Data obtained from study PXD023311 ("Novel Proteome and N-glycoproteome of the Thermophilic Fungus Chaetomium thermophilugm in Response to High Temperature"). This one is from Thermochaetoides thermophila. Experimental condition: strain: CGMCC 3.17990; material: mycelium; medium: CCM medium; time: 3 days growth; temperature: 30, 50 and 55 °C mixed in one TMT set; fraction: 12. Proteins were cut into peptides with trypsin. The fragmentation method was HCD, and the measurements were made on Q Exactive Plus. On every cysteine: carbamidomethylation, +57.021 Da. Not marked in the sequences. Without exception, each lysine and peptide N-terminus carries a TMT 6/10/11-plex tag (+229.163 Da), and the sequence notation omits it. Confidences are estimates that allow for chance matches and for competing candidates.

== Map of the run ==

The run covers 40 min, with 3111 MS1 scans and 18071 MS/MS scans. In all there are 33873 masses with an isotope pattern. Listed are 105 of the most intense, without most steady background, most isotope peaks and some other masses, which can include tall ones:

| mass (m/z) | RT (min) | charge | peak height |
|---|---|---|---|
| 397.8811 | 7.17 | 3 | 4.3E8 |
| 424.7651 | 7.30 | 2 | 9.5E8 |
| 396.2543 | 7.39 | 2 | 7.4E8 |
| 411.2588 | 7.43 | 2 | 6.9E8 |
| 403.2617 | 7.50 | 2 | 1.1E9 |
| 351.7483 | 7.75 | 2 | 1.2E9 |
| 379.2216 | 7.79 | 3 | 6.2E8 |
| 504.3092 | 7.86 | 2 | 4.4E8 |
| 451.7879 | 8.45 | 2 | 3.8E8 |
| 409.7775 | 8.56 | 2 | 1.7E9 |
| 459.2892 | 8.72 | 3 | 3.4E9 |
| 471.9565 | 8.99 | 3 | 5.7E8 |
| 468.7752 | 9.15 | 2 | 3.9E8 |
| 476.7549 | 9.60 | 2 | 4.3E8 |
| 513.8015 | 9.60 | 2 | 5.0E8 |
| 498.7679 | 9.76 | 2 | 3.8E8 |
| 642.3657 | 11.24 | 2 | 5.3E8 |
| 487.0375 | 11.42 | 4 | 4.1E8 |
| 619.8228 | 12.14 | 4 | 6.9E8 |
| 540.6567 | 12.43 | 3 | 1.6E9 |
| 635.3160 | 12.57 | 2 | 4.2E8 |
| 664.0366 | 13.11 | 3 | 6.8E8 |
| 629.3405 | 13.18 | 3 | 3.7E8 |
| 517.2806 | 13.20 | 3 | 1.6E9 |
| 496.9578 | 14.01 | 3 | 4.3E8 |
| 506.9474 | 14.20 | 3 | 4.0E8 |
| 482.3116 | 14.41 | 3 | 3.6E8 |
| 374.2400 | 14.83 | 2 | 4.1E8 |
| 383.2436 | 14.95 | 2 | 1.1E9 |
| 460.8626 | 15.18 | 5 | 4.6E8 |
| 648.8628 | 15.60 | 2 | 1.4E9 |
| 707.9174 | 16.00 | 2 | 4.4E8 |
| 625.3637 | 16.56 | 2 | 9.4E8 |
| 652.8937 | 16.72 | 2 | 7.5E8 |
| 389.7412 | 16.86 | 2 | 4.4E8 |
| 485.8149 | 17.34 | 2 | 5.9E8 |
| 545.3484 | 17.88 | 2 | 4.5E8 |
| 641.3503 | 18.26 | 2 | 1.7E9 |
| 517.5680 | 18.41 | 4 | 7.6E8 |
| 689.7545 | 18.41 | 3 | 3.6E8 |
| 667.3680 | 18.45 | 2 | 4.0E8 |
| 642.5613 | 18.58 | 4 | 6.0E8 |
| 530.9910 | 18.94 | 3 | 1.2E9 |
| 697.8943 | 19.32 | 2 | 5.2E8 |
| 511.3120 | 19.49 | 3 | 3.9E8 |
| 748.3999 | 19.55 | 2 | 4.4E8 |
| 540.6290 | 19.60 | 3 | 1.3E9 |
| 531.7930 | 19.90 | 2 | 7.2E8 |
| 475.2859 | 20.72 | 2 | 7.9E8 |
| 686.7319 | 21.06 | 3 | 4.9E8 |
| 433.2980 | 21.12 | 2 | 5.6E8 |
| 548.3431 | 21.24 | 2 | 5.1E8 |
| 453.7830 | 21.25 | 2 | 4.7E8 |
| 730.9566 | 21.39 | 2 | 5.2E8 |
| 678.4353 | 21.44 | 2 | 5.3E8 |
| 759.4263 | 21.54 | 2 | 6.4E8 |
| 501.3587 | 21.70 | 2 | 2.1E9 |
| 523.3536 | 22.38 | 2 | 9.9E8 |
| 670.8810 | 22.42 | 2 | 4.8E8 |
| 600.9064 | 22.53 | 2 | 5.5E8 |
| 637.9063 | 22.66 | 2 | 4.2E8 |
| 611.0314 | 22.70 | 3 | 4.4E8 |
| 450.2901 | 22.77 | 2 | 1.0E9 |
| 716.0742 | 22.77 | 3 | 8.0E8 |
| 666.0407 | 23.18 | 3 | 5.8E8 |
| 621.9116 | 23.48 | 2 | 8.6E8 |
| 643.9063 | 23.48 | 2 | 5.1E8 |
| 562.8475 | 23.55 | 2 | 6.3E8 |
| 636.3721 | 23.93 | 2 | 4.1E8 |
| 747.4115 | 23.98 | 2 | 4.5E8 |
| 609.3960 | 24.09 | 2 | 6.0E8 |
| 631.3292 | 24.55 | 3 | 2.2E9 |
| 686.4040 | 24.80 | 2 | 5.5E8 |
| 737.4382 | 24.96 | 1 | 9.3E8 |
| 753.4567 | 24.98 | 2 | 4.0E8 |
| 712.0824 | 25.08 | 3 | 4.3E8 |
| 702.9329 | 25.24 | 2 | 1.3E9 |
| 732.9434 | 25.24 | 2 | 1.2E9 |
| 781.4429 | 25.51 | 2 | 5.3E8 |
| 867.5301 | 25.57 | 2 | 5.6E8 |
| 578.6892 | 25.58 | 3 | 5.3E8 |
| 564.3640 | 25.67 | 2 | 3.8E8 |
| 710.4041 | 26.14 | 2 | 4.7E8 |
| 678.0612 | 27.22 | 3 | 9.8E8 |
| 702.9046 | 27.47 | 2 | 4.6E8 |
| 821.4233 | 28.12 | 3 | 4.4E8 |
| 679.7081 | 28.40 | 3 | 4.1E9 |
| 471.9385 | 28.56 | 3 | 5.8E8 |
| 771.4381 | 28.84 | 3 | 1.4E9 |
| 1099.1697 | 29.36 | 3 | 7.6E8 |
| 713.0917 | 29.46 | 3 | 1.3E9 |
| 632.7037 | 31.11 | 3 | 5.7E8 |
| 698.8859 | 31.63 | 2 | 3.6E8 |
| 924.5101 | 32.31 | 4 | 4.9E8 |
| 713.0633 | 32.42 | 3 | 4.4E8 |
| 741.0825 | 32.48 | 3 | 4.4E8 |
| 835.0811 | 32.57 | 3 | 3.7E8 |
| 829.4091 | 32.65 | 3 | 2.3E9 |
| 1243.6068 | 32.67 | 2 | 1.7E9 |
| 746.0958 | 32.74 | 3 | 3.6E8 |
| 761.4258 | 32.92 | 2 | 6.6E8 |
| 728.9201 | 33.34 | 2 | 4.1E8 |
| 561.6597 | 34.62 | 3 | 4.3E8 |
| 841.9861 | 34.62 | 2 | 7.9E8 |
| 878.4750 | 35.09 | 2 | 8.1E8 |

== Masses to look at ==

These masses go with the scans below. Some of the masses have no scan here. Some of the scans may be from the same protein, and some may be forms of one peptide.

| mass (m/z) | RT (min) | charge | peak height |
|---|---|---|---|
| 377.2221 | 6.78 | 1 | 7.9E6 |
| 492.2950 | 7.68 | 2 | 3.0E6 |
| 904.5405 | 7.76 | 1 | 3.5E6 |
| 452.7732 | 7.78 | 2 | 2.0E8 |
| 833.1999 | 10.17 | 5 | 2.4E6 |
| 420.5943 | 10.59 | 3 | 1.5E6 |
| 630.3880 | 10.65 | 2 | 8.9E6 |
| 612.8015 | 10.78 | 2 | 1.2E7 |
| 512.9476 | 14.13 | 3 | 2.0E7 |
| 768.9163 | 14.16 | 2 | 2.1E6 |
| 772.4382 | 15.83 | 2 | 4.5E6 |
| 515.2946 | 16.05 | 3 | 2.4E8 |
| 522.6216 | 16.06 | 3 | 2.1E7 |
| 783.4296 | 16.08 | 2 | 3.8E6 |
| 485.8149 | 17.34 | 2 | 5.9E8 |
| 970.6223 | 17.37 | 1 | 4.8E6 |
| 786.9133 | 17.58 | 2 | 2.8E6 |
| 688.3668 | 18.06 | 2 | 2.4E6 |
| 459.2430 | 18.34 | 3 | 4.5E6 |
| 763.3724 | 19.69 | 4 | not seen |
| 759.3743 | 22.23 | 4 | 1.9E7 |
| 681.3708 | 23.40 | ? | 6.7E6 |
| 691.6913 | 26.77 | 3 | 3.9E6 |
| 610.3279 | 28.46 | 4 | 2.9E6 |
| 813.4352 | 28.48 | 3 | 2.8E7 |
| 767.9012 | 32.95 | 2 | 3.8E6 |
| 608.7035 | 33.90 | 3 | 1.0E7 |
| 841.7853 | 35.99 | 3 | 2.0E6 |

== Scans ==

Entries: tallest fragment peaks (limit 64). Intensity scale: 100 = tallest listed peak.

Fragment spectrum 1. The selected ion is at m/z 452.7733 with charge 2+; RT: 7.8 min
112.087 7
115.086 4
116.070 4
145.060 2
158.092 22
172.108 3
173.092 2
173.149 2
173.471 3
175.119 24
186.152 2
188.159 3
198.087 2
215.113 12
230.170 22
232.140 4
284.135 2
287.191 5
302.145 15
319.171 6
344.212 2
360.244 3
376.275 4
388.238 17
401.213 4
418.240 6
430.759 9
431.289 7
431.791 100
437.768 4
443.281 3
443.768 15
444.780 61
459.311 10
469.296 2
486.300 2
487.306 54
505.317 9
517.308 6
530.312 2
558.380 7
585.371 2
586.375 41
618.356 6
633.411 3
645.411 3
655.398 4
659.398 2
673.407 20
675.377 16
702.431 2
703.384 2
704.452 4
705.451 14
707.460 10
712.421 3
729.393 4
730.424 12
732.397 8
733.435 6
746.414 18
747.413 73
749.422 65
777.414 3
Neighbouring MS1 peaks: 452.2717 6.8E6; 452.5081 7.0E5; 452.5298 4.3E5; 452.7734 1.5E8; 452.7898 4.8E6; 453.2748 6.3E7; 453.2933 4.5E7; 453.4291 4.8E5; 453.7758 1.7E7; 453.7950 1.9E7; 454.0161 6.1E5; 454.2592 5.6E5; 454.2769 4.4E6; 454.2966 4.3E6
Best hit: GTVVSGR (99%)
Fragment ions:
487.306 b3
586.375 b4
175.119 y1
158.092 y1-NH3
230.170 intact tag
673.407 b5
388.238 b2
302.145 y3-NH3
443.768 precursor-H2O++
730.424 b6
215.113 y2-NH3
459.311 a3
112.087 imm(R-NH3)
558.380 a4
418.240 y4
319.171 y3
517.308 y5
618.356 y6
287.191 b1
401.213 y4-NH3
232.140 y2
655.398 b5-H2O
360.244 a2
645.411 a5
712.421 b6-H2O
469.296 b3-H2O
702.431 a6

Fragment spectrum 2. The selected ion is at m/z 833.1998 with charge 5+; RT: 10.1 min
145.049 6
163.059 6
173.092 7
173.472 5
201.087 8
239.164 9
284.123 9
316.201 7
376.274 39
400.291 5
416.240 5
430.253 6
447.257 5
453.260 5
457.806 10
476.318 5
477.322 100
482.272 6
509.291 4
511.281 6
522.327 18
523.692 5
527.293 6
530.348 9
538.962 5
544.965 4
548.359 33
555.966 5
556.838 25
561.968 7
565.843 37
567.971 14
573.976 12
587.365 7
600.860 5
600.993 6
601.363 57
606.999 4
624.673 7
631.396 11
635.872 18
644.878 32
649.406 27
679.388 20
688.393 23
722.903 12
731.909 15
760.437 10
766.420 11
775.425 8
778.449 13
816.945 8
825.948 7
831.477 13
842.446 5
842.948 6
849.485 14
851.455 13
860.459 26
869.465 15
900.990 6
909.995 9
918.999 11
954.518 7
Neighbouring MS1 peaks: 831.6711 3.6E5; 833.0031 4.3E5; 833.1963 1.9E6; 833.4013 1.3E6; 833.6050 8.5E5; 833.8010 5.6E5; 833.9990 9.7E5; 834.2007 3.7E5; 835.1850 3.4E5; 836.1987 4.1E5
Best hit: unknown

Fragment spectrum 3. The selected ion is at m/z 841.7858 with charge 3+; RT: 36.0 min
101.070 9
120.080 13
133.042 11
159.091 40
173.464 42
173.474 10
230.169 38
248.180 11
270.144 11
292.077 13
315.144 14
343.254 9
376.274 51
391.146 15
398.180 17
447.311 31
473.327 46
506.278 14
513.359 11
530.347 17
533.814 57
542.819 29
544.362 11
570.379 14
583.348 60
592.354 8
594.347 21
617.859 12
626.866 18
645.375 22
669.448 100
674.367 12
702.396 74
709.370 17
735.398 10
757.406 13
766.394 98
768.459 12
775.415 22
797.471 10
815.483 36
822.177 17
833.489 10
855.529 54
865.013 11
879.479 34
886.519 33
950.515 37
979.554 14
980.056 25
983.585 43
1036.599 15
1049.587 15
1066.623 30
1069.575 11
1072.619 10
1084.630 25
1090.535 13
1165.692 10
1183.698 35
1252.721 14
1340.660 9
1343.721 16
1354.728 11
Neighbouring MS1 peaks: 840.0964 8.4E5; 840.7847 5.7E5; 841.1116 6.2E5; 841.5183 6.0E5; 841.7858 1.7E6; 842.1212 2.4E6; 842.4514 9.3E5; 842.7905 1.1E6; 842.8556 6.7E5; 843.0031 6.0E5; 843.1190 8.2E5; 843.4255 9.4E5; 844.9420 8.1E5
Best hit: IGLGVWQTVCMVALGDM(ox)AK (99%)
Fragment ions:
669.448 b5
766.394 y5
702.396 y5-CH4SO
855.529 b6
376.274 y1
983.585 b7
159.091 imm(W)
230.169 intact tag
950.515 y7
815.483 y6-CH4SO
1183.698 b9
879.479 y6
886.519 y7-CH4SO
447.311 y2
1066.623 b8-H2O
1084.630 b8
645.375 y4-CH4SO
594.347 y3
530.347 y3-CH4SO
709.370 y4
1343.721 b10
1049.587 y8
391.146 internal-VCM
570.379 b4
315.144 internal-WQ
292.077 internal-CM
513.359 b3
133.042 imm(C(cam))
1165.692 b9-H2O
101.070 imm(Q)
1340.660 y10
343.254 b1

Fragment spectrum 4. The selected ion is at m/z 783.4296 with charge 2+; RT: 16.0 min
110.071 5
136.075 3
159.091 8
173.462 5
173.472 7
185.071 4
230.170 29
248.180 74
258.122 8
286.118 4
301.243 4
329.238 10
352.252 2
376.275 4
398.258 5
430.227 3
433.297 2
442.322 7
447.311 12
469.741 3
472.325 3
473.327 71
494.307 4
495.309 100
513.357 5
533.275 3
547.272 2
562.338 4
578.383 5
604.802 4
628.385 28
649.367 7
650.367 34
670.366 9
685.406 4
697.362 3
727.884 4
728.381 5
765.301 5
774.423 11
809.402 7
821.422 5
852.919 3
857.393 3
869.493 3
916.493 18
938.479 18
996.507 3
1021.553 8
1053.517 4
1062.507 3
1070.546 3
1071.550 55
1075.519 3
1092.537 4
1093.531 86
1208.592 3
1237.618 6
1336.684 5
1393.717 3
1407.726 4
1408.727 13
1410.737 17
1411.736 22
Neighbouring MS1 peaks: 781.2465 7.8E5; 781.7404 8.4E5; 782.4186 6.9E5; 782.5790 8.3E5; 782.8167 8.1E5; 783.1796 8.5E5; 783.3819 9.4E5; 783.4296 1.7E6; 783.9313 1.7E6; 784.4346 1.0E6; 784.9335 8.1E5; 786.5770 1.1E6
Best hit: VLADGPSSDPK with a sodium ion in place of a proton (+21.982 Da) (unlocalised) (90%)
Fragment ions:
1093.531 b9
473.327 y2
230.170 intact tag
628.385 b4
938.479 y7
774.423 precursor-H2O++
329.238 b1
442.322 b2
1237.618 y10
513.357 b3
376.275 y1
301.243 a1
685.406 b5
697.362 y4
1075.519 b9-H2O
469.741 y7++
869.493 b7

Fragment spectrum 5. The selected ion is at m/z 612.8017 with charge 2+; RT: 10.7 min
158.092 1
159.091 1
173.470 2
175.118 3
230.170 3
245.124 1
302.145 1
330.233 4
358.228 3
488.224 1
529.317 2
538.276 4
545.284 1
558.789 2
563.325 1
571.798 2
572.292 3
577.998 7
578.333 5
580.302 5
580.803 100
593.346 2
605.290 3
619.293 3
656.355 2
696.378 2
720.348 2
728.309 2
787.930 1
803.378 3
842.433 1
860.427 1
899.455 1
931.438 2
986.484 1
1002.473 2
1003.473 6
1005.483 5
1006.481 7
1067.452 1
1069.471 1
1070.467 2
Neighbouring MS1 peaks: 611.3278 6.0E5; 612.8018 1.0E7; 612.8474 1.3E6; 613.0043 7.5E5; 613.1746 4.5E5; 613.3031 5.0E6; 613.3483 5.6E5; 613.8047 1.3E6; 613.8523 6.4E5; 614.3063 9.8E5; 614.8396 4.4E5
Best hit: QM(ox)TNWGSR (90%)
Fragment ions:
580.803 precursor-CH4SO++
330.233 a1
175.118 y1
230.170 intact tag
619.293 y5
803.378 y7-CH4SO
358.228 b1
720.348 b4
656.355 b4-CH4SO
245.124 y2-NH3
986.484 b7-CH4SO
302.145 y3-NH3
842.433 b5-CH4SO
158.092 y1-NH3
488.224 y4-NH3
159.091 imm(W)
899.455 b6-CH4SO

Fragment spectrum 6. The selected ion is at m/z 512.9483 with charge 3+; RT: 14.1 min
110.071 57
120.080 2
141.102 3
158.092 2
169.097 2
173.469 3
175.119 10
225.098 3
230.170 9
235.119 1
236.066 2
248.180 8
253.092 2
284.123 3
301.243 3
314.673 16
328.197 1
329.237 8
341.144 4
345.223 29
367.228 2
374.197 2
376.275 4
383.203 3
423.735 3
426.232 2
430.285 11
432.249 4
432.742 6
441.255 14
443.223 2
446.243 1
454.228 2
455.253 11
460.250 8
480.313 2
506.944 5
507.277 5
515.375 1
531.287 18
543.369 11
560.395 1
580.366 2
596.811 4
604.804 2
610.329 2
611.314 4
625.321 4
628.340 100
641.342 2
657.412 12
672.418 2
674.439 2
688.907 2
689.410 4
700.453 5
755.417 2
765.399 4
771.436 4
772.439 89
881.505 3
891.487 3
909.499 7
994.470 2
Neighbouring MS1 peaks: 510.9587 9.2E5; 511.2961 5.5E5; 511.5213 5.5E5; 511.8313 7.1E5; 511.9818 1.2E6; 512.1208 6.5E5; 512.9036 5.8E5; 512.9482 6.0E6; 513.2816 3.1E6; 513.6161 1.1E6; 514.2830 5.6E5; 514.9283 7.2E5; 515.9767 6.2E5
Best hit: VTLNDHPADGIR (99%)
Fragment ions:
628.340 y6
772.439 b5
110.071 imm(H)
345.223 y3
531.287 y5
314.673 y6++
657.412 b4
430.285 b2
455.253 b6++
543.369 b3
175.119 y1
230.170 intact tag
460.250 y4
329.237 b1
909.499 b6
507.277 precursor-NH3+++
506.944 precursor-H2O+++
625.321 b10++
611.314 y6-NH3
765.399 y7
341.144 internal-PADG
596.811 b9++
881.505 a6
383.203 y7++
225.098 internal-DH-CO
301.243 a1
284.123 internal-PAD
141.102 internal-PA-CO
891.487 b6-H2O
755.417 b5-NH3
158.092 y1-NH3
169.097 internal-PA
374.197 y7-H2O++
610.329 y6-H2O
604.804 y11++
454.228 internal-PADGI
443.223 y4-NH3
253.092 internal-DH
994.470 y9
515.375 a3
446.243 b6-H2O++
328.197 y3-NH3
235.119 internal-HP

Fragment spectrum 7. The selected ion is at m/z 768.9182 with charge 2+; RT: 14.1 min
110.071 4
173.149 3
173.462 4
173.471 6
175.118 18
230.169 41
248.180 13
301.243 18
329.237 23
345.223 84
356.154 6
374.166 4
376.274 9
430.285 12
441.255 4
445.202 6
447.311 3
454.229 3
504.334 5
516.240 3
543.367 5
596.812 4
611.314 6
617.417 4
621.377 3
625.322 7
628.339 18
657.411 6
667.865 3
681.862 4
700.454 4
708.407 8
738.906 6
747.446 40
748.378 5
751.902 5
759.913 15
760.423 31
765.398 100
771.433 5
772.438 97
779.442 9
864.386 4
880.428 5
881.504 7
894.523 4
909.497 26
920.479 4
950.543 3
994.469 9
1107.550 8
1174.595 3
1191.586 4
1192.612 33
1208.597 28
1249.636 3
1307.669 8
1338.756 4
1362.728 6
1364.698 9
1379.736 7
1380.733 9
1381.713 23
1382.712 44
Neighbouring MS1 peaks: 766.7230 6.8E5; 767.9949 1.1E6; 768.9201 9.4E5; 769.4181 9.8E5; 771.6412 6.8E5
The same neutral mass as scan 6, at another charge and at about the same time. The peaks in common include that scan's b6, b9++, b10++, y1, y3, y6, y7 and y9.
Best hit: VTLNDHPADGIR (99%)
Fragment ions:
765.398 y7
772.438 b5
345.223 y3
230.169 intact tag
1192.612 b9
1208.597 y11
909.497 b6
329.237 b1
628.339 y6
175.118 y1
301.243 a1
759.913 precursor-H2O++
430.285 b2
994.469 y9
1107.550 y10
881.504 a6
625.322 b10++
657.411 b4
1362.728 b11
611.314 y6-NH3
543.367 b3
880.428 y8
748.378 y7-NH3
681.862 b11++
110.071 imm(H)
596.812 b9++
1174.595 b9-H2O
454.229 internal-PADGI
1249.636 b10

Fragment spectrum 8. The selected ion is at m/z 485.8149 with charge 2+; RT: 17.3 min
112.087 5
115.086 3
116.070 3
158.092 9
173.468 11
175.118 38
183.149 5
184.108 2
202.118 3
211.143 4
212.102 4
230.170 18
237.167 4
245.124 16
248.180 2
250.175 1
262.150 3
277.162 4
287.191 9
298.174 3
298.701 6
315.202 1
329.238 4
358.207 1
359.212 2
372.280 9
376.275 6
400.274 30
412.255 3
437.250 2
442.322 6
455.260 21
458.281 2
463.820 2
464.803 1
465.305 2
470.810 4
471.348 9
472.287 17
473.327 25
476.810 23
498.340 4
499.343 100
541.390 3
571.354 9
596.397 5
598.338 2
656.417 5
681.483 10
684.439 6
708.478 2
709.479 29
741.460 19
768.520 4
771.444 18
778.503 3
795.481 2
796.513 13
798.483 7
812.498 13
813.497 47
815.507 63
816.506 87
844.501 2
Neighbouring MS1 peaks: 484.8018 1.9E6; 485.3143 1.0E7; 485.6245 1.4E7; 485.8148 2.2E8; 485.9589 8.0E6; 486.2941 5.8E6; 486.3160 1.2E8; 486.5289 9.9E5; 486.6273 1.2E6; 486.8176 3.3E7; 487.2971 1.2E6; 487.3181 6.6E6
Best hit: GIVPLSR (99%)
Fragment ions:
499.343 b3
175.118 y1
400.274 b2
709.479 b5
476.810 precursor-H2O++
455.260 y4-NH3
230.170 intact tag
472.287 y4
245.124 y2-NH3
796.513 b6
681.483 a5
372.280 a2
571.354 y5
471.348 a3
158.092 y1-NH3
287.191 b1
684.439 y6
596.397 b4
112.087 imm(R-NH3)
183.149 internal-PL-CO
211.143 internal-PL
768.520 a6
298.174 internal-PLS
262.150 y2
778.503 b6-H2O
358.207 y3-NH3

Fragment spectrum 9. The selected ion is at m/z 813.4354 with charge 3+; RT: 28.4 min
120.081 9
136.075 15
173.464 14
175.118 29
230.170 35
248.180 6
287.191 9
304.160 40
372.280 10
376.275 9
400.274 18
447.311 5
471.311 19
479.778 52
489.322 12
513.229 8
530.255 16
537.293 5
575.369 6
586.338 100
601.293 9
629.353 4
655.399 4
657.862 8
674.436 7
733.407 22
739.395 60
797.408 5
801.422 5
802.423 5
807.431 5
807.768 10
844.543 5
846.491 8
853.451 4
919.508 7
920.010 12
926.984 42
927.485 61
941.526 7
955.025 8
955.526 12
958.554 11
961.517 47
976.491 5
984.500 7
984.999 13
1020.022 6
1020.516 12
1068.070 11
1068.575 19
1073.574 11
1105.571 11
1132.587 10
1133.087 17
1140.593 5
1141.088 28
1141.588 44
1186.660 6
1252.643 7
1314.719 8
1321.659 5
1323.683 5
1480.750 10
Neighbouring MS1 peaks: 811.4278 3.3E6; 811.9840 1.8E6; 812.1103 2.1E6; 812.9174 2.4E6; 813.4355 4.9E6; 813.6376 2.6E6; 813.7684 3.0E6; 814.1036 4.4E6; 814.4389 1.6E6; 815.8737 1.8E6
Best hit: GLAN(deam)FLDYGAIDKAPEER (99%)
Fragment ions:
586.338 b4
927.485 y14++ isotope
739.395 y11++
479.778 y6++
961.517 b7
926.984 y14++
304.160 y2
230.170 intact tag
175.118 y1
733.407 b5
1068.575 b16++ isotope
471.311 b3
400.274 b2
1133.087 b17++ isotope
530.255 y4
136.075 imm(Y)
984.999 y15++ isotope
955.526 b14++ isotope
1020.516 y16++ isotope
920.010 b13++ isotope
958.554 y6
1073.574 y7
1068.070 b16++
372.280 a2
1480.750 b12
1132.587 b17++
807.768 precursor-H2O+++ isotope
601.293 y5
120.081 imm(F)
287.191 b1
955.025 b14++
513.229 y4-NH3
846.491 b6
657.862 y10++
1314.719 y10
919.508 b13++
941.526 y6-NH3
984.500 y15++
1252.643 b10
1020.022 y16++
1186.660 y8
807.431 precursor-H2O+++
537.293 y7++
629.353 y9++
853.451 y13++
655.399 internal-KAPE

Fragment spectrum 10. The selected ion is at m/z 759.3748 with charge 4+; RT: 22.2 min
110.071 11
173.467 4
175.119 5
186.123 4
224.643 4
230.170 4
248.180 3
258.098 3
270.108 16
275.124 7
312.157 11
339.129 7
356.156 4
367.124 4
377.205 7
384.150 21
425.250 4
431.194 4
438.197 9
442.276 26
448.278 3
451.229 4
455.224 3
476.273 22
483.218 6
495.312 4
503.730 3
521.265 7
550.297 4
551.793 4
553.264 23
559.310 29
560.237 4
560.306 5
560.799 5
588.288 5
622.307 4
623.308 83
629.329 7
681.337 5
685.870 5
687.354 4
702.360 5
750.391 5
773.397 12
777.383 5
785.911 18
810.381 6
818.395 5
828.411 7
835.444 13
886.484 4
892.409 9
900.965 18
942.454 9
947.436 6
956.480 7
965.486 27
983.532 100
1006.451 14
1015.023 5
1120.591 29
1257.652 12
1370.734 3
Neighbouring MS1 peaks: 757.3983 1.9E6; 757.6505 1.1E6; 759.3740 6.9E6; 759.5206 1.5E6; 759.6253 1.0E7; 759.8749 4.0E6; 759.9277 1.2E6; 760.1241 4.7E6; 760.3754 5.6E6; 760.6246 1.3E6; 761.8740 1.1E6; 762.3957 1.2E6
Best hit: M(ox)VM(ox)PGDNVEMVAEIHHPIAMEPGLR (99%)
Fragment ions:
983.532 y9
623.308 b3
1120.591 y10
559.310 b3-CH4SO
965.486 y17++
442.276 y4
476.273 b2
384.150 internal-PGDN
785.911 y14++
900.965 y16++
270.108 internal-PGD
1006.451 b7
835.444 y15++
1257.652 y11
773.397 y7
110.071 imm(H)
942.454 b7-CH4SO
892.409 b6
275.124 internal-HH
956.480 y17-H2O++
828.411 b6-CH4SO
377.205 b1
629.329 y11++
483.218 internal-PGDNV
175.119 y1
777.383 b5
1015.023 y18++
685.870 y12++
560.799 y10++
702.360 y6
750.391 y13++
425.250 y4-NH3
230.170 intact tag
451.229 internal-AEIH
431.194 internal-EMVA
886.484 y8
551.793 y10-H2O++
1370.734 y12
448.278 a2

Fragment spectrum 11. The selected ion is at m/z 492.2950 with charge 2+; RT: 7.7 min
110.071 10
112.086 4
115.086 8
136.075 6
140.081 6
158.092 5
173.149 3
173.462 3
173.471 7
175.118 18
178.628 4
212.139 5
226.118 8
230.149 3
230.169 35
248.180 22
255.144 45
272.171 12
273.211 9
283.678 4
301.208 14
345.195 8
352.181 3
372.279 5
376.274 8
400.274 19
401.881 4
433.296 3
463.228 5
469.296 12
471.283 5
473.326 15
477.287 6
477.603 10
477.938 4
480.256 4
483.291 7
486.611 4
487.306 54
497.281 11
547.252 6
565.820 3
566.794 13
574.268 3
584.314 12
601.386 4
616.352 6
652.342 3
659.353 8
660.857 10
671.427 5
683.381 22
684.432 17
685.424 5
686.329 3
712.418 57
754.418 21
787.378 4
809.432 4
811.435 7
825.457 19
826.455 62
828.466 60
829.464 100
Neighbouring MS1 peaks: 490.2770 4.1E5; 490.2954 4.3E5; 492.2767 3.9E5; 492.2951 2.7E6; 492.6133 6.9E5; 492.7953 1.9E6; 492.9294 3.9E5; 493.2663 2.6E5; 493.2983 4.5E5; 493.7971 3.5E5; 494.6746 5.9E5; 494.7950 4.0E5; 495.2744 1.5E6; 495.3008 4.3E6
Best hit: AVSPQPR (98%)
Fragment ions:
712.418 b5
487.306 b3
255.144 y2-NH3
230.169 intact tag
683.381 y6
400.274 b2
175.118 y1
301.208 b1
584.314 y5
469.296 b3-H2O
272.171 y2
497.281 y4
273.211 a1
483.291 precursor-H2O++
372.279 a2
158.092 y1-NH3
480.256 y4-NH3
112.086 imm(R-NH3)

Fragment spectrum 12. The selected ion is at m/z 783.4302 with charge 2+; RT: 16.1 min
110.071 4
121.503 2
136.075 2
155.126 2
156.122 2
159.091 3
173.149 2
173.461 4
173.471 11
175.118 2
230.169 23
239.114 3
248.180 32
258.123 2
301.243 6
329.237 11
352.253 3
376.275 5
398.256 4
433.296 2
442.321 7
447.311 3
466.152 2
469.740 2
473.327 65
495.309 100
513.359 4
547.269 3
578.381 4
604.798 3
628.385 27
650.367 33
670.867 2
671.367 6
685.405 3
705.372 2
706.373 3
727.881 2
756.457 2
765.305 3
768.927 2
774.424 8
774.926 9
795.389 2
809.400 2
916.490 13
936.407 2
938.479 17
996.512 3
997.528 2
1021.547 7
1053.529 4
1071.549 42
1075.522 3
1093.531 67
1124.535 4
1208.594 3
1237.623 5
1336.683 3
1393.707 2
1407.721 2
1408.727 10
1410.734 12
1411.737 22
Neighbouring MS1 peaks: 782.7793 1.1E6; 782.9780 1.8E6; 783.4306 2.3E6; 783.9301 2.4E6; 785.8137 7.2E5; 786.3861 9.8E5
Same precursor as scan 4 and at about the same time. Recurring here: scan 4's b4, b5, b9, y1, y2, y7, y7++ and y10.
Best hit: VLADGPSSDPK with a sodium ion in place of a proton (+21.982 Da) (unlocalised) (90%)
Fragment ions:
1093.531 b9
473.327 y2
628.385 b4
230.169 intact tag
938.479 y7
329.237 b1
774.926 precursor-H2O++ isotope
774.424 precursor-H2O++
442.321 b2
301.243 a1
1237.623 y10
376.275 y1
513.359 b3
1124.535 y9
685.405 b5
1075.522 b9-H2O
469.740 y7++

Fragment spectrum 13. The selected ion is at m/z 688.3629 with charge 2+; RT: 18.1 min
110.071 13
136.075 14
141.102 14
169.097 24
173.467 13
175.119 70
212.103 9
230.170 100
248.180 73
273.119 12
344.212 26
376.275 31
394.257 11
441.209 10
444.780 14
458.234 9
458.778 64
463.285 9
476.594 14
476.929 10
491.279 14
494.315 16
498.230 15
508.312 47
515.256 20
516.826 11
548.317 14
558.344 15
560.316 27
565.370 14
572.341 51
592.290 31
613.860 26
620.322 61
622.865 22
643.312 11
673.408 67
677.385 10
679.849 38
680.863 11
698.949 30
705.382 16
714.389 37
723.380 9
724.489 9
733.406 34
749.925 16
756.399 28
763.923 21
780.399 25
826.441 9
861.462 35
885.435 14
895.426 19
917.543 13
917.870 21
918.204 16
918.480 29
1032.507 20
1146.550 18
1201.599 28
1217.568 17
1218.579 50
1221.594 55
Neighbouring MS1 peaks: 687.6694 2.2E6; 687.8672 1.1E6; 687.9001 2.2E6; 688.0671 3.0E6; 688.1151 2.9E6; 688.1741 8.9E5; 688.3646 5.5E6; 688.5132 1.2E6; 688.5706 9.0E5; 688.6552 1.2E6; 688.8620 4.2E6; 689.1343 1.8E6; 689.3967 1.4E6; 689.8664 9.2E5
Best hit: NFEIQGPADR (99%)
Fragment ions:
230.170 intact tag
175.119 y1
620.322 b3
679.849 precursor-NH3++
861.462 b5
733.406 b4
918.480 b6
1201.599 b9
756.399 y7
344.212 b1
515.256 y5
1032.507 y9
498.230 y5-NH3
885.435 y8
491.279 b2
273.119 y2-NH3
643.312 y6
441.209 y4-NH3
463.285 a2
458.234 y4

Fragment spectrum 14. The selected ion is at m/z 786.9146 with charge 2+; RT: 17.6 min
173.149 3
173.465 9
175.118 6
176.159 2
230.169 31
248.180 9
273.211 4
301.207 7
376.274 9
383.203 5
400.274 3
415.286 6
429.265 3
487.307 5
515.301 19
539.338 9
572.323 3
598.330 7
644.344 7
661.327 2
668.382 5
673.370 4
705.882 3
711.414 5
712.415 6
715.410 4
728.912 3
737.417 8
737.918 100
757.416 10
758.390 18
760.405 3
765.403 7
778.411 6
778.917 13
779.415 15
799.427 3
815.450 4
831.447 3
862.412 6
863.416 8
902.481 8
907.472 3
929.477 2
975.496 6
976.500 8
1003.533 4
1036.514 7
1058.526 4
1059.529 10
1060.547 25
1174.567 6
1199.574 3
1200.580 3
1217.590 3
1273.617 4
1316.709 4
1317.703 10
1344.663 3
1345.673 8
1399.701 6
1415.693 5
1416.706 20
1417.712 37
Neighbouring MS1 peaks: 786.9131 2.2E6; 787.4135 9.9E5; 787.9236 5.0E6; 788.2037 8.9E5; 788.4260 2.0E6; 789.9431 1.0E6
Best hit: AVDEW(diox)IPTPQR (90%)
Fragment ions:
230.169 intact tag
515.301 b3
301.207 b1
598.330 y5
644.344 b4
175.118 y1
975.496 b6
862.412 b5
711.414 y6
383.203 y3-NH3
487.307 a3
1058.526 y8
273.211 a1
400.274 b2
929.477 y7

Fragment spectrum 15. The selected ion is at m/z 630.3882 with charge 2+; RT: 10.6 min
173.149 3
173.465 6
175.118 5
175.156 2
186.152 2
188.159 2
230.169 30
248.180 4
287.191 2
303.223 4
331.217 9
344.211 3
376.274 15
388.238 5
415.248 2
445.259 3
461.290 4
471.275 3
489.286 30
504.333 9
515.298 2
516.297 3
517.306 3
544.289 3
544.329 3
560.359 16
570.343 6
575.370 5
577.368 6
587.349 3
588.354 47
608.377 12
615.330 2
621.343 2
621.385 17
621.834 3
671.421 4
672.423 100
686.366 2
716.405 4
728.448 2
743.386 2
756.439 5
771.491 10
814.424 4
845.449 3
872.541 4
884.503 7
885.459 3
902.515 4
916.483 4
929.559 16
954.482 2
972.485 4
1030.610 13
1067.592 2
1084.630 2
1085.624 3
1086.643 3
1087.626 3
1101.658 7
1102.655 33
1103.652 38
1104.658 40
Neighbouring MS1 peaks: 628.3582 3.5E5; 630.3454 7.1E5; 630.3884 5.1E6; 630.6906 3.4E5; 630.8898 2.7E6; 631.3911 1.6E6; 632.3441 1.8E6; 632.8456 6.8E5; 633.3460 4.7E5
Best hit: TGTVPAQK (99%)
Fragment ions:
672.423 y4
588.354 b4
489.286 b3
230.169 intact tag
621.385 precursor-H2O++
560.359 a4
929.559 y7
376.274 y1
771.491 y5
331.217 b1
504.333 y2
884.503 b7
570.343 b4-H2O
388.238 b2
756.439 b6
575.370 y3
461.290 a3
872.541 y6
303.223 a1
471.275 b3-H2O
728.448 a6
Likely co-fragmented peptide: NAEAAGAASIR/2 at m/z 630.35, with y1 175.118, b2 415.248, y5 517.306, b3 544.289, b4 615.330, b5 686.366, y8 716.405, b6 743.386, b7 814.424, y9 845.449, b8 885.459, y10 916.483

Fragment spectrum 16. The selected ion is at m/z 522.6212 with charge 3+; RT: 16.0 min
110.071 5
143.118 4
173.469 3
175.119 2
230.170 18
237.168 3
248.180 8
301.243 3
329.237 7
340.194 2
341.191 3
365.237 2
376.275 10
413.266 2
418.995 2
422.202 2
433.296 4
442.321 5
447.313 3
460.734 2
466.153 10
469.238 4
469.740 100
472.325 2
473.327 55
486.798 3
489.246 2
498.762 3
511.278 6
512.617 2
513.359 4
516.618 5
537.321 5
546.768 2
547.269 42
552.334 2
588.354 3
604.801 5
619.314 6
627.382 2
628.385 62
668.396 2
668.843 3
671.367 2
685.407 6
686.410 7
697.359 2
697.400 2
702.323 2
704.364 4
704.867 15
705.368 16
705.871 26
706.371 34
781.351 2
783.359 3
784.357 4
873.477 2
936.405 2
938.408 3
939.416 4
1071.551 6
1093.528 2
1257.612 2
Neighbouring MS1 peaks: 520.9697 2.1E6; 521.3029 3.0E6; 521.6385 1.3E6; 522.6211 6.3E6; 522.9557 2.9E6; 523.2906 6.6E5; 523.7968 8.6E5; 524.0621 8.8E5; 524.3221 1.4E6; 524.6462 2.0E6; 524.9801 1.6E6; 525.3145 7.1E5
The same neutral mass as scan 4, at another charge and at about the same time. The peaks in common include scan 4's b2, b3, b4, b5, b9, y1, y2 and y7++.
Best hit: VLADGPSSDPK plus a sodium ion in place of a proton (+21.982 Da), site not determined (90%)
Fragment ions:
469.740 y7++
628.385 b4
473.327 y2
230.170 intact tag
376.275 y1
329.237 b1
685.407 b5
619.314 y10++
516.618 precursor-H2O+++
442.321 b2
513.359 b3
301.243 a1
237.168 y2++
460.734 y7-H2O++
1093.528 b9

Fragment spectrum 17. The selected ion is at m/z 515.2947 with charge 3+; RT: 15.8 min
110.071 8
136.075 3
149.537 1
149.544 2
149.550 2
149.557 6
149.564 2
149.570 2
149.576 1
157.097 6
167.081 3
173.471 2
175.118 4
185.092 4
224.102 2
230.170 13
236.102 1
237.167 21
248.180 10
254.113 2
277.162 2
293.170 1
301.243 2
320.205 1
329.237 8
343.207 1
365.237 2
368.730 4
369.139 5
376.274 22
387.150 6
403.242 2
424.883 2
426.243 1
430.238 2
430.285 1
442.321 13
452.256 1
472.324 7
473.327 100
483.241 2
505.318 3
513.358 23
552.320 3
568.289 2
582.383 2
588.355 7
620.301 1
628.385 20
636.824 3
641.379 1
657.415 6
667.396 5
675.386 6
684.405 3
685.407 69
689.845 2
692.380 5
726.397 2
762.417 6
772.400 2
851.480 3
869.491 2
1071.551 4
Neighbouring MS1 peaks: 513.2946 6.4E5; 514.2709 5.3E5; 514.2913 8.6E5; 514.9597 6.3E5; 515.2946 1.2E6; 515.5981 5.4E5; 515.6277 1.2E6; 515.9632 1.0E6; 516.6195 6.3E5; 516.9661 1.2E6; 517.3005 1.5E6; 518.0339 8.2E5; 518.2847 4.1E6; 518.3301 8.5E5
Compared with scan 16, the neutral mass is about 21.98 Da lighter. Recurring here: that scan's b1, b2, b3, b4, b5, y1, y2 and y2++. Moved by the same mass: scan 16's b9 to 1071.551.
Best hit: VLADGPSSDPK (99%)
Fragment ions:
473.327 y2
685.407 b5
513.358 b3
376.274 y1
237.167 y2++
628.385 b4
442.321 b2
230.170 intact tag
329.237 b1
588.355 y3
675.386 y4
762.417 y5
657.415 a5
387.150 internal-PSSD
157.097 internal-PS-CO
667.396 b5-H2O
185.092 internal-PS
1071.551 b9
851.480 b7-H2O
167.081 internal-PS-H2O
301.243 a1
869.491 b7
430.238 y6++

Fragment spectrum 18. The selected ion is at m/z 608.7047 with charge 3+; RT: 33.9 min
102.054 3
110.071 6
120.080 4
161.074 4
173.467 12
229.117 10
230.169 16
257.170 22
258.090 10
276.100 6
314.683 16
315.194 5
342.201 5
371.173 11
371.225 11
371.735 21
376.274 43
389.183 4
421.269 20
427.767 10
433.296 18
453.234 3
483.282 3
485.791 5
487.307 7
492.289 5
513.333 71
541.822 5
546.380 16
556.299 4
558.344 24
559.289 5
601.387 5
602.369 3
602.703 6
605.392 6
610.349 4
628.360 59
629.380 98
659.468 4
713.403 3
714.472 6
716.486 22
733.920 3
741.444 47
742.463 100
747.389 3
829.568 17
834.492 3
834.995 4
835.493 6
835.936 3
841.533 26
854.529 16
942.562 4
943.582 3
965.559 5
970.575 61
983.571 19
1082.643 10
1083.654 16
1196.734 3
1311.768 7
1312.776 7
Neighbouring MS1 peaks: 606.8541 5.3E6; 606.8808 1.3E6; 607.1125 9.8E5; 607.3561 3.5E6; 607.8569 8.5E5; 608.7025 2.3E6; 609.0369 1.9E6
Best hit: GSLAAIVEIIDHK (99%)
Fragment ions:
742.463 b6
629.380 b5
513.333 y2
970.575 b8
628.360 y3
741.444 y4
376.274 y1
841.533 b7
558.344 b4
257.170 y2++
983.571 y6
230.169 intact tag
314.683 y3++
854.529 y5
1083.654 b9
371.225 y4++
427.767 y5++
1082.643 y7
229.117 internal-VE
1312.776 b11 isotope
1311.768 b11
487.307 b3
602.703 precursor-H2O+++
110.071 imm(H)
714.472 a6
965.559 y6-H2O
342.201 internal-IVE
541.822 y7++
601.387 a5
492.289 y6++
610.349 y3-H2O
102.054 imm(E)
483.282 y6-H2O++
1196.734 b10

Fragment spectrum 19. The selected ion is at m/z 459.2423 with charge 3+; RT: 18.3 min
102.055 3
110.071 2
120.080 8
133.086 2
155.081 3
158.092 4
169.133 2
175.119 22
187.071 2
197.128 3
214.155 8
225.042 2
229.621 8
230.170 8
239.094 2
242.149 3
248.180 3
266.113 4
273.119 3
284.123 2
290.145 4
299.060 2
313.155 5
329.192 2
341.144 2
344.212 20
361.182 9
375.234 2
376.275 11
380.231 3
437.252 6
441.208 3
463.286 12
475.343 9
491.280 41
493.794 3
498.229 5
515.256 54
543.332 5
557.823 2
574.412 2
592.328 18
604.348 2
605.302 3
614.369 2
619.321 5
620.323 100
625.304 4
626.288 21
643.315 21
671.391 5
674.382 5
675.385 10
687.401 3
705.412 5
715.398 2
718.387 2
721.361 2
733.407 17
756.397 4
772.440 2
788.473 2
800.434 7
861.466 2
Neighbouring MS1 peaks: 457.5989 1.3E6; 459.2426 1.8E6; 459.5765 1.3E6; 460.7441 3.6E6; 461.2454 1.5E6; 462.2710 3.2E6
Same neutral mass as scan 13, in a different charge state and at about the same time. Shared peaks include scan 13's b2, b3, b4, b5, y1, y5, y6 and y7.
Best hit: NFEIQGPADR (99%)
Fragment ions:
620.323 b3
515.256 y5
491.280 b2
175.119 y1
626.288 y6-NH3
643.315 y6
344.212 b1
592.328 a3
733.407 b4
463.286 a2
361.182 y3
229.621 y4++
120.080 imm(F)
230.170 intact tag
214.155 internal-IQ-CO
498.229 y5-NH3
313.155 y6-H2O++
705.412 a4
625.304 y6-H2O
290.145 y2
756.397 y7
158.092 y1-NH3
441.208 y4-NH3
273.119 y2-NH3
242.149 internal-IQ
102.055 imm(E)
155.081 internal-GP
715.398 b4-H2O
284.123 internal-PAD
187.071 internal-AD
341.144 internal-GPAD
861.466 b5

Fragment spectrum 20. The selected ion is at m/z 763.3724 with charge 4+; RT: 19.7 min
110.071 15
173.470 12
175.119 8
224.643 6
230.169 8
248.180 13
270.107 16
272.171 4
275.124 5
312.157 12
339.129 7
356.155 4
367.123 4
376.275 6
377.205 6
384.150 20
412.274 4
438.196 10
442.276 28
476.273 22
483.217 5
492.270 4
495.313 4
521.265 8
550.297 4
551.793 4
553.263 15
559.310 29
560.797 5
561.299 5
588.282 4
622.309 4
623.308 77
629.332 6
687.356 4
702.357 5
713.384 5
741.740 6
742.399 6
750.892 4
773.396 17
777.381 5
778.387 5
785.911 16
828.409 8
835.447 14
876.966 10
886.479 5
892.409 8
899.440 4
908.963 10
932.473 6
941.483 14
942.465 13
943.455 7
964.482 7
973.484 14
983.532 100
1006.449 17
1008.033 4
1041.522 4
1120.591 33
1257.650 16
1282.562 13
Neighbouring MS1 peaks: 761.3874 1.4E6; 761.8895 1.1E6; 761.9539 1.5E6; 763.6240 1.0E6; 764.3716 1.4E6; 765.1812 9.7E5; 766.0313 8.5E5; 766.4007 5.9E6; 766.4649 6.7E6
Compared with scan 10, this peptide measures about 15.99 Da heavier. Shared peaks include that scan's y8, y9, y10, y10++, y11, y11++, y14++ and y15++. Moved by the same mass, divided by the ion's charge: that scan's b2 to 492.270, y16++ to 908.963, y17++ to 973.484.
Best hit: M(diox)VMPGDNVEM(ox)VAEIHHPIAMEPGLR (80%); MVM(diox)PGDNVEM(ox)VAEIHHPIAMEPGLR (10%)
The site of the modification is ambiguous.
Fragment ions (best match):
983.532 y9
623.308 b3
1120.591 y10
442.276 y4
384.150 internal-PGDN
773.396 y7
1006.449 b7
785.911 y14++
270.107 internal-PGD
1257.650 y11
110.071 imm(H)
835.447 y15++
973.484 y17++
941.483 y17-CH4SO++
876.966 y16-CH4SO++
908.963 y16++
230.169 intact tag
892.409 b6
175.119 y1
964.482 y17-H2O++
629.332 y11++
561.299 y10++ isotope
483.217 internal-PGDNV
886.479 y8
560.797 y10++
702.357 y6
275.124 internal-HH
777.381 b5
551.793 y10-H2O++
492.270 b2

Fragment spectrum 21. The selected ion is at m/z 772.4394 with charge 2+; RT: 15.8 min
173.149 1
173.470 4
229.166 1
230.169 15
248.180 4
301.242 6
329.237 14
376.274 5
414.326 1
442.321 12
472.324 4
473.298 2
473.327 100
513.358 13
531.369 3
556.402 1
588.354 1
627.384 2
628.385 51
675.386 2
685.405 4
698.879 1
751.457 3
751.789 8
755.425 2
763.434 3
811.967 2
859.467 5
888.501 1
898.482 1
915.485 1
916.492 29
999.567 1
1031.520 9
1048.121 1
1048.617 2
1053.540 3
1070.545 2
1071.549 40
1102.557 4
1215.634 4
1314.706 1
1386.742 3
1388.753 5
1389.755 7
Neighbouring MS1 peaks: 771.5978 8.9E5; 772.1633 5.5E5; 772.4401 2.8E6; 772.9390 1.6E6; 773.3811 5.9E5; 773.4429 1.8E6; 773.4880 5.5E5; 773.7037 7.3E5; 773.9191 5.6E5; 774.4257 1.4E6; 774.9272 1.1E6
Same neutral mass as scan 17, at another charge and at about the same time. Recurring here: that scan's b3, b4, b5, b9, y1, y2, y3 and y4.
Best hit: VLADGPSSDPK (99%)
Fragment ions:
473.327 y2
628.385 b4
1071.549 b9
916.492 y7
230.169 intact tag
329.237 b1
513.358 b3
442.321 b2
1031.520 y8
301.242 a1
376.274 y1
859.467 y6
1215.634 y10
685.405 b5
1102.557 y9
763.434 precursor-H2O++
1053.540 b9-H2O
675.386 y4
414.326 a2
588.354 y3
898.482 y7-H2O

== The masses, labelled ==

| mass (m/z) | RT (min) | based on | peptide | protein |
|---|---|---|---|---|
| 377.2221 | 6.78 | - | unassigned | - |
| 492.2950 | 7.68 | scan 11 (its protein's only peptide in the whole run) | AVSPQPR | Uncharacterized protein (G0S1L5) (rests on one peptide) |
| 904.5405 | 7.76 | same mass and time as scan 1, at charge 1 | GTVVSGR | Elongation factor Tu (G0SGB5) |
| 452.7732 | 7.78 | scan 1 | GTVVSGR | Elongation factor Tu (G0SGB5) |
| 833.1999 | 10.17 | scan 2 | unassigned | - |
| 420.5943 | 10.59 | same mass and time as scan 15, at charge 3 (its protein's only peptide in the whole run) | TGTVPAQK | Vacuolar-sorting protein SNF7 (G0SDS4) (rests on one peptide) |
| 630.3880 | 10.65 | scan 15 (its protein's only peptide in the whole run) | TGTVPAQK | Vacuolar-sorting protein SNF7 (G0SDS4) (rests on one peptide) |
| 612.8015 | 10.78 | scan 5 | QM(ox)TNWGSR | Putative mitochondrial carrier protein (G0S028) |
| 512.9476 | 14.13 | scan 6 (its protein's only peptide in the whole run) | VTLNDHPADGIR | alpha-glucosidase (G0S4V9) (rests on one peptide) |
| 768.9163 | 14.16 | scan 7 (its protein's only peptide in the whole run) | VTLNDHPADGIR | alpha-glucosidase (G0S4V9) (rests on one peptide) |
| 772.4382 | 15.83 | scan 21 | VLADGPSSDPK | 60S ribosomal protein L14-like protein (G0S1R0) |
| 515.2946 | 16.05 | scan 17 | VLADGPSSDPK | 60S ribosomal protein L14-like protein (G0S1R0) |
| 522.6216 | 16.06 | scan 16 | VLADGPSSDPK plus a sodium ion in place of a proton (+21.982 Da), site not determined | 60S ribosomal protein L14-like protein (G0S1R0) |
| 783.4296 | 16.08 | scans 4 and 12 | VLADGPSSDPK plus a sodium ion in place of a proton (+21.982 Da), site not determined | 60S ribosomal protein L14-like protein (G0S1R0) |
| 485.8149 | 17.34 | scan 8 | GIVPLSR | 60S ribosomal protein L14-like protein (G0S1R0) |
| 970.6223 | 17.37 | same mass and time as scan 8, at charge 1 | GIVPLSR | 60S ribosomal protein L14-like protein (G0S1R0) |
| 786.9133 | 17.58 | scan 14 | AVDEW(diox)IPTPQR | Elongation factor Tu (G0SGB5) |
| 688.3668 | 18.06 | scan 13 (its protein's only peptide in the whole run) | NFEIQGPADR | Actin-related protein 2/3 complex subunit 3 (G0S3F0) (rests on one peptide) |
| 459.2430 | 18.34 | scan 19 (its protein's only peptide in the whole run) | NFEIQGPADR | Actin-related protein 2/3 complex subunit 3 (G0S3F0) (rests on one peptide) |
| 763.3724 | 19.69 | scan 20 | M(diox)VMPGDNVEM(ox)VAEIHHPIAMEPGLR (site uncertain) | Elongation factor Tu (G0SGB5) |
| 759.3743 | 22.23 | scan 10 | M(ox)VM(ox)PGDNVEMVAEIHHPIAMEPGLR | Elongation factor Tu (G0SGB5) |
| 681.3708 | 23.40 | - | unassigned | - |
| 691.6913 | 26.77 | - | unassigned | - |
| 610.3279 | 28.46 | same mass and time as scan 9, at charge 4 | GLAN(deam)FLDYGAIDKAPEER | Elongation factor Tu (G0SGB5) |
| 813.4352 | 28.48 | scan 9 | GLAN(deam)FLDYGAIDKAPEER | Elongation factor Tu (G0SGB5) |
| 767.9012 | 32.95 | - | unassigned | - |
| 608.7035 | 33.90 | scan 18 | GSLAAIVEIIDHK | 60S ribosomal protein L14-like protein (G0S1R0) |
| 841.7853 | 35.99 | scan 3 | IGLGVWQTVCMVALGDM(ox)AK | Putative mitochondrial carrier protein (G0S028) |

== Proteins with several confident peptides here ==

- Scans 1, 9, 10, 14 and 20: 4 peptides of Elongation factor Tu (CTHT_0065730, G0SGB5, Chaetomium thermophilum). These scans cover residues 82-99, 239-249, 269-275 and 400-424 of its 444 residues.
- Scans 3 and 5: 2 peptides of Putative mitochondrial carrier protein (CTHT_0008520, G0S028, Chaetomium thermophilum). These scans cover residues 184-191 and 282-300 of its 315 residues.
- Scans 4, 8, 12, 16, 17, 18 and 21: 3 peptides of 60S ribosomal protein L14-like protein (CTHT_0014490, G0S1R0, Chaetomium thermophilum). These scans cover residues 25-37, 39-49 and 55-61 of its 142 residues.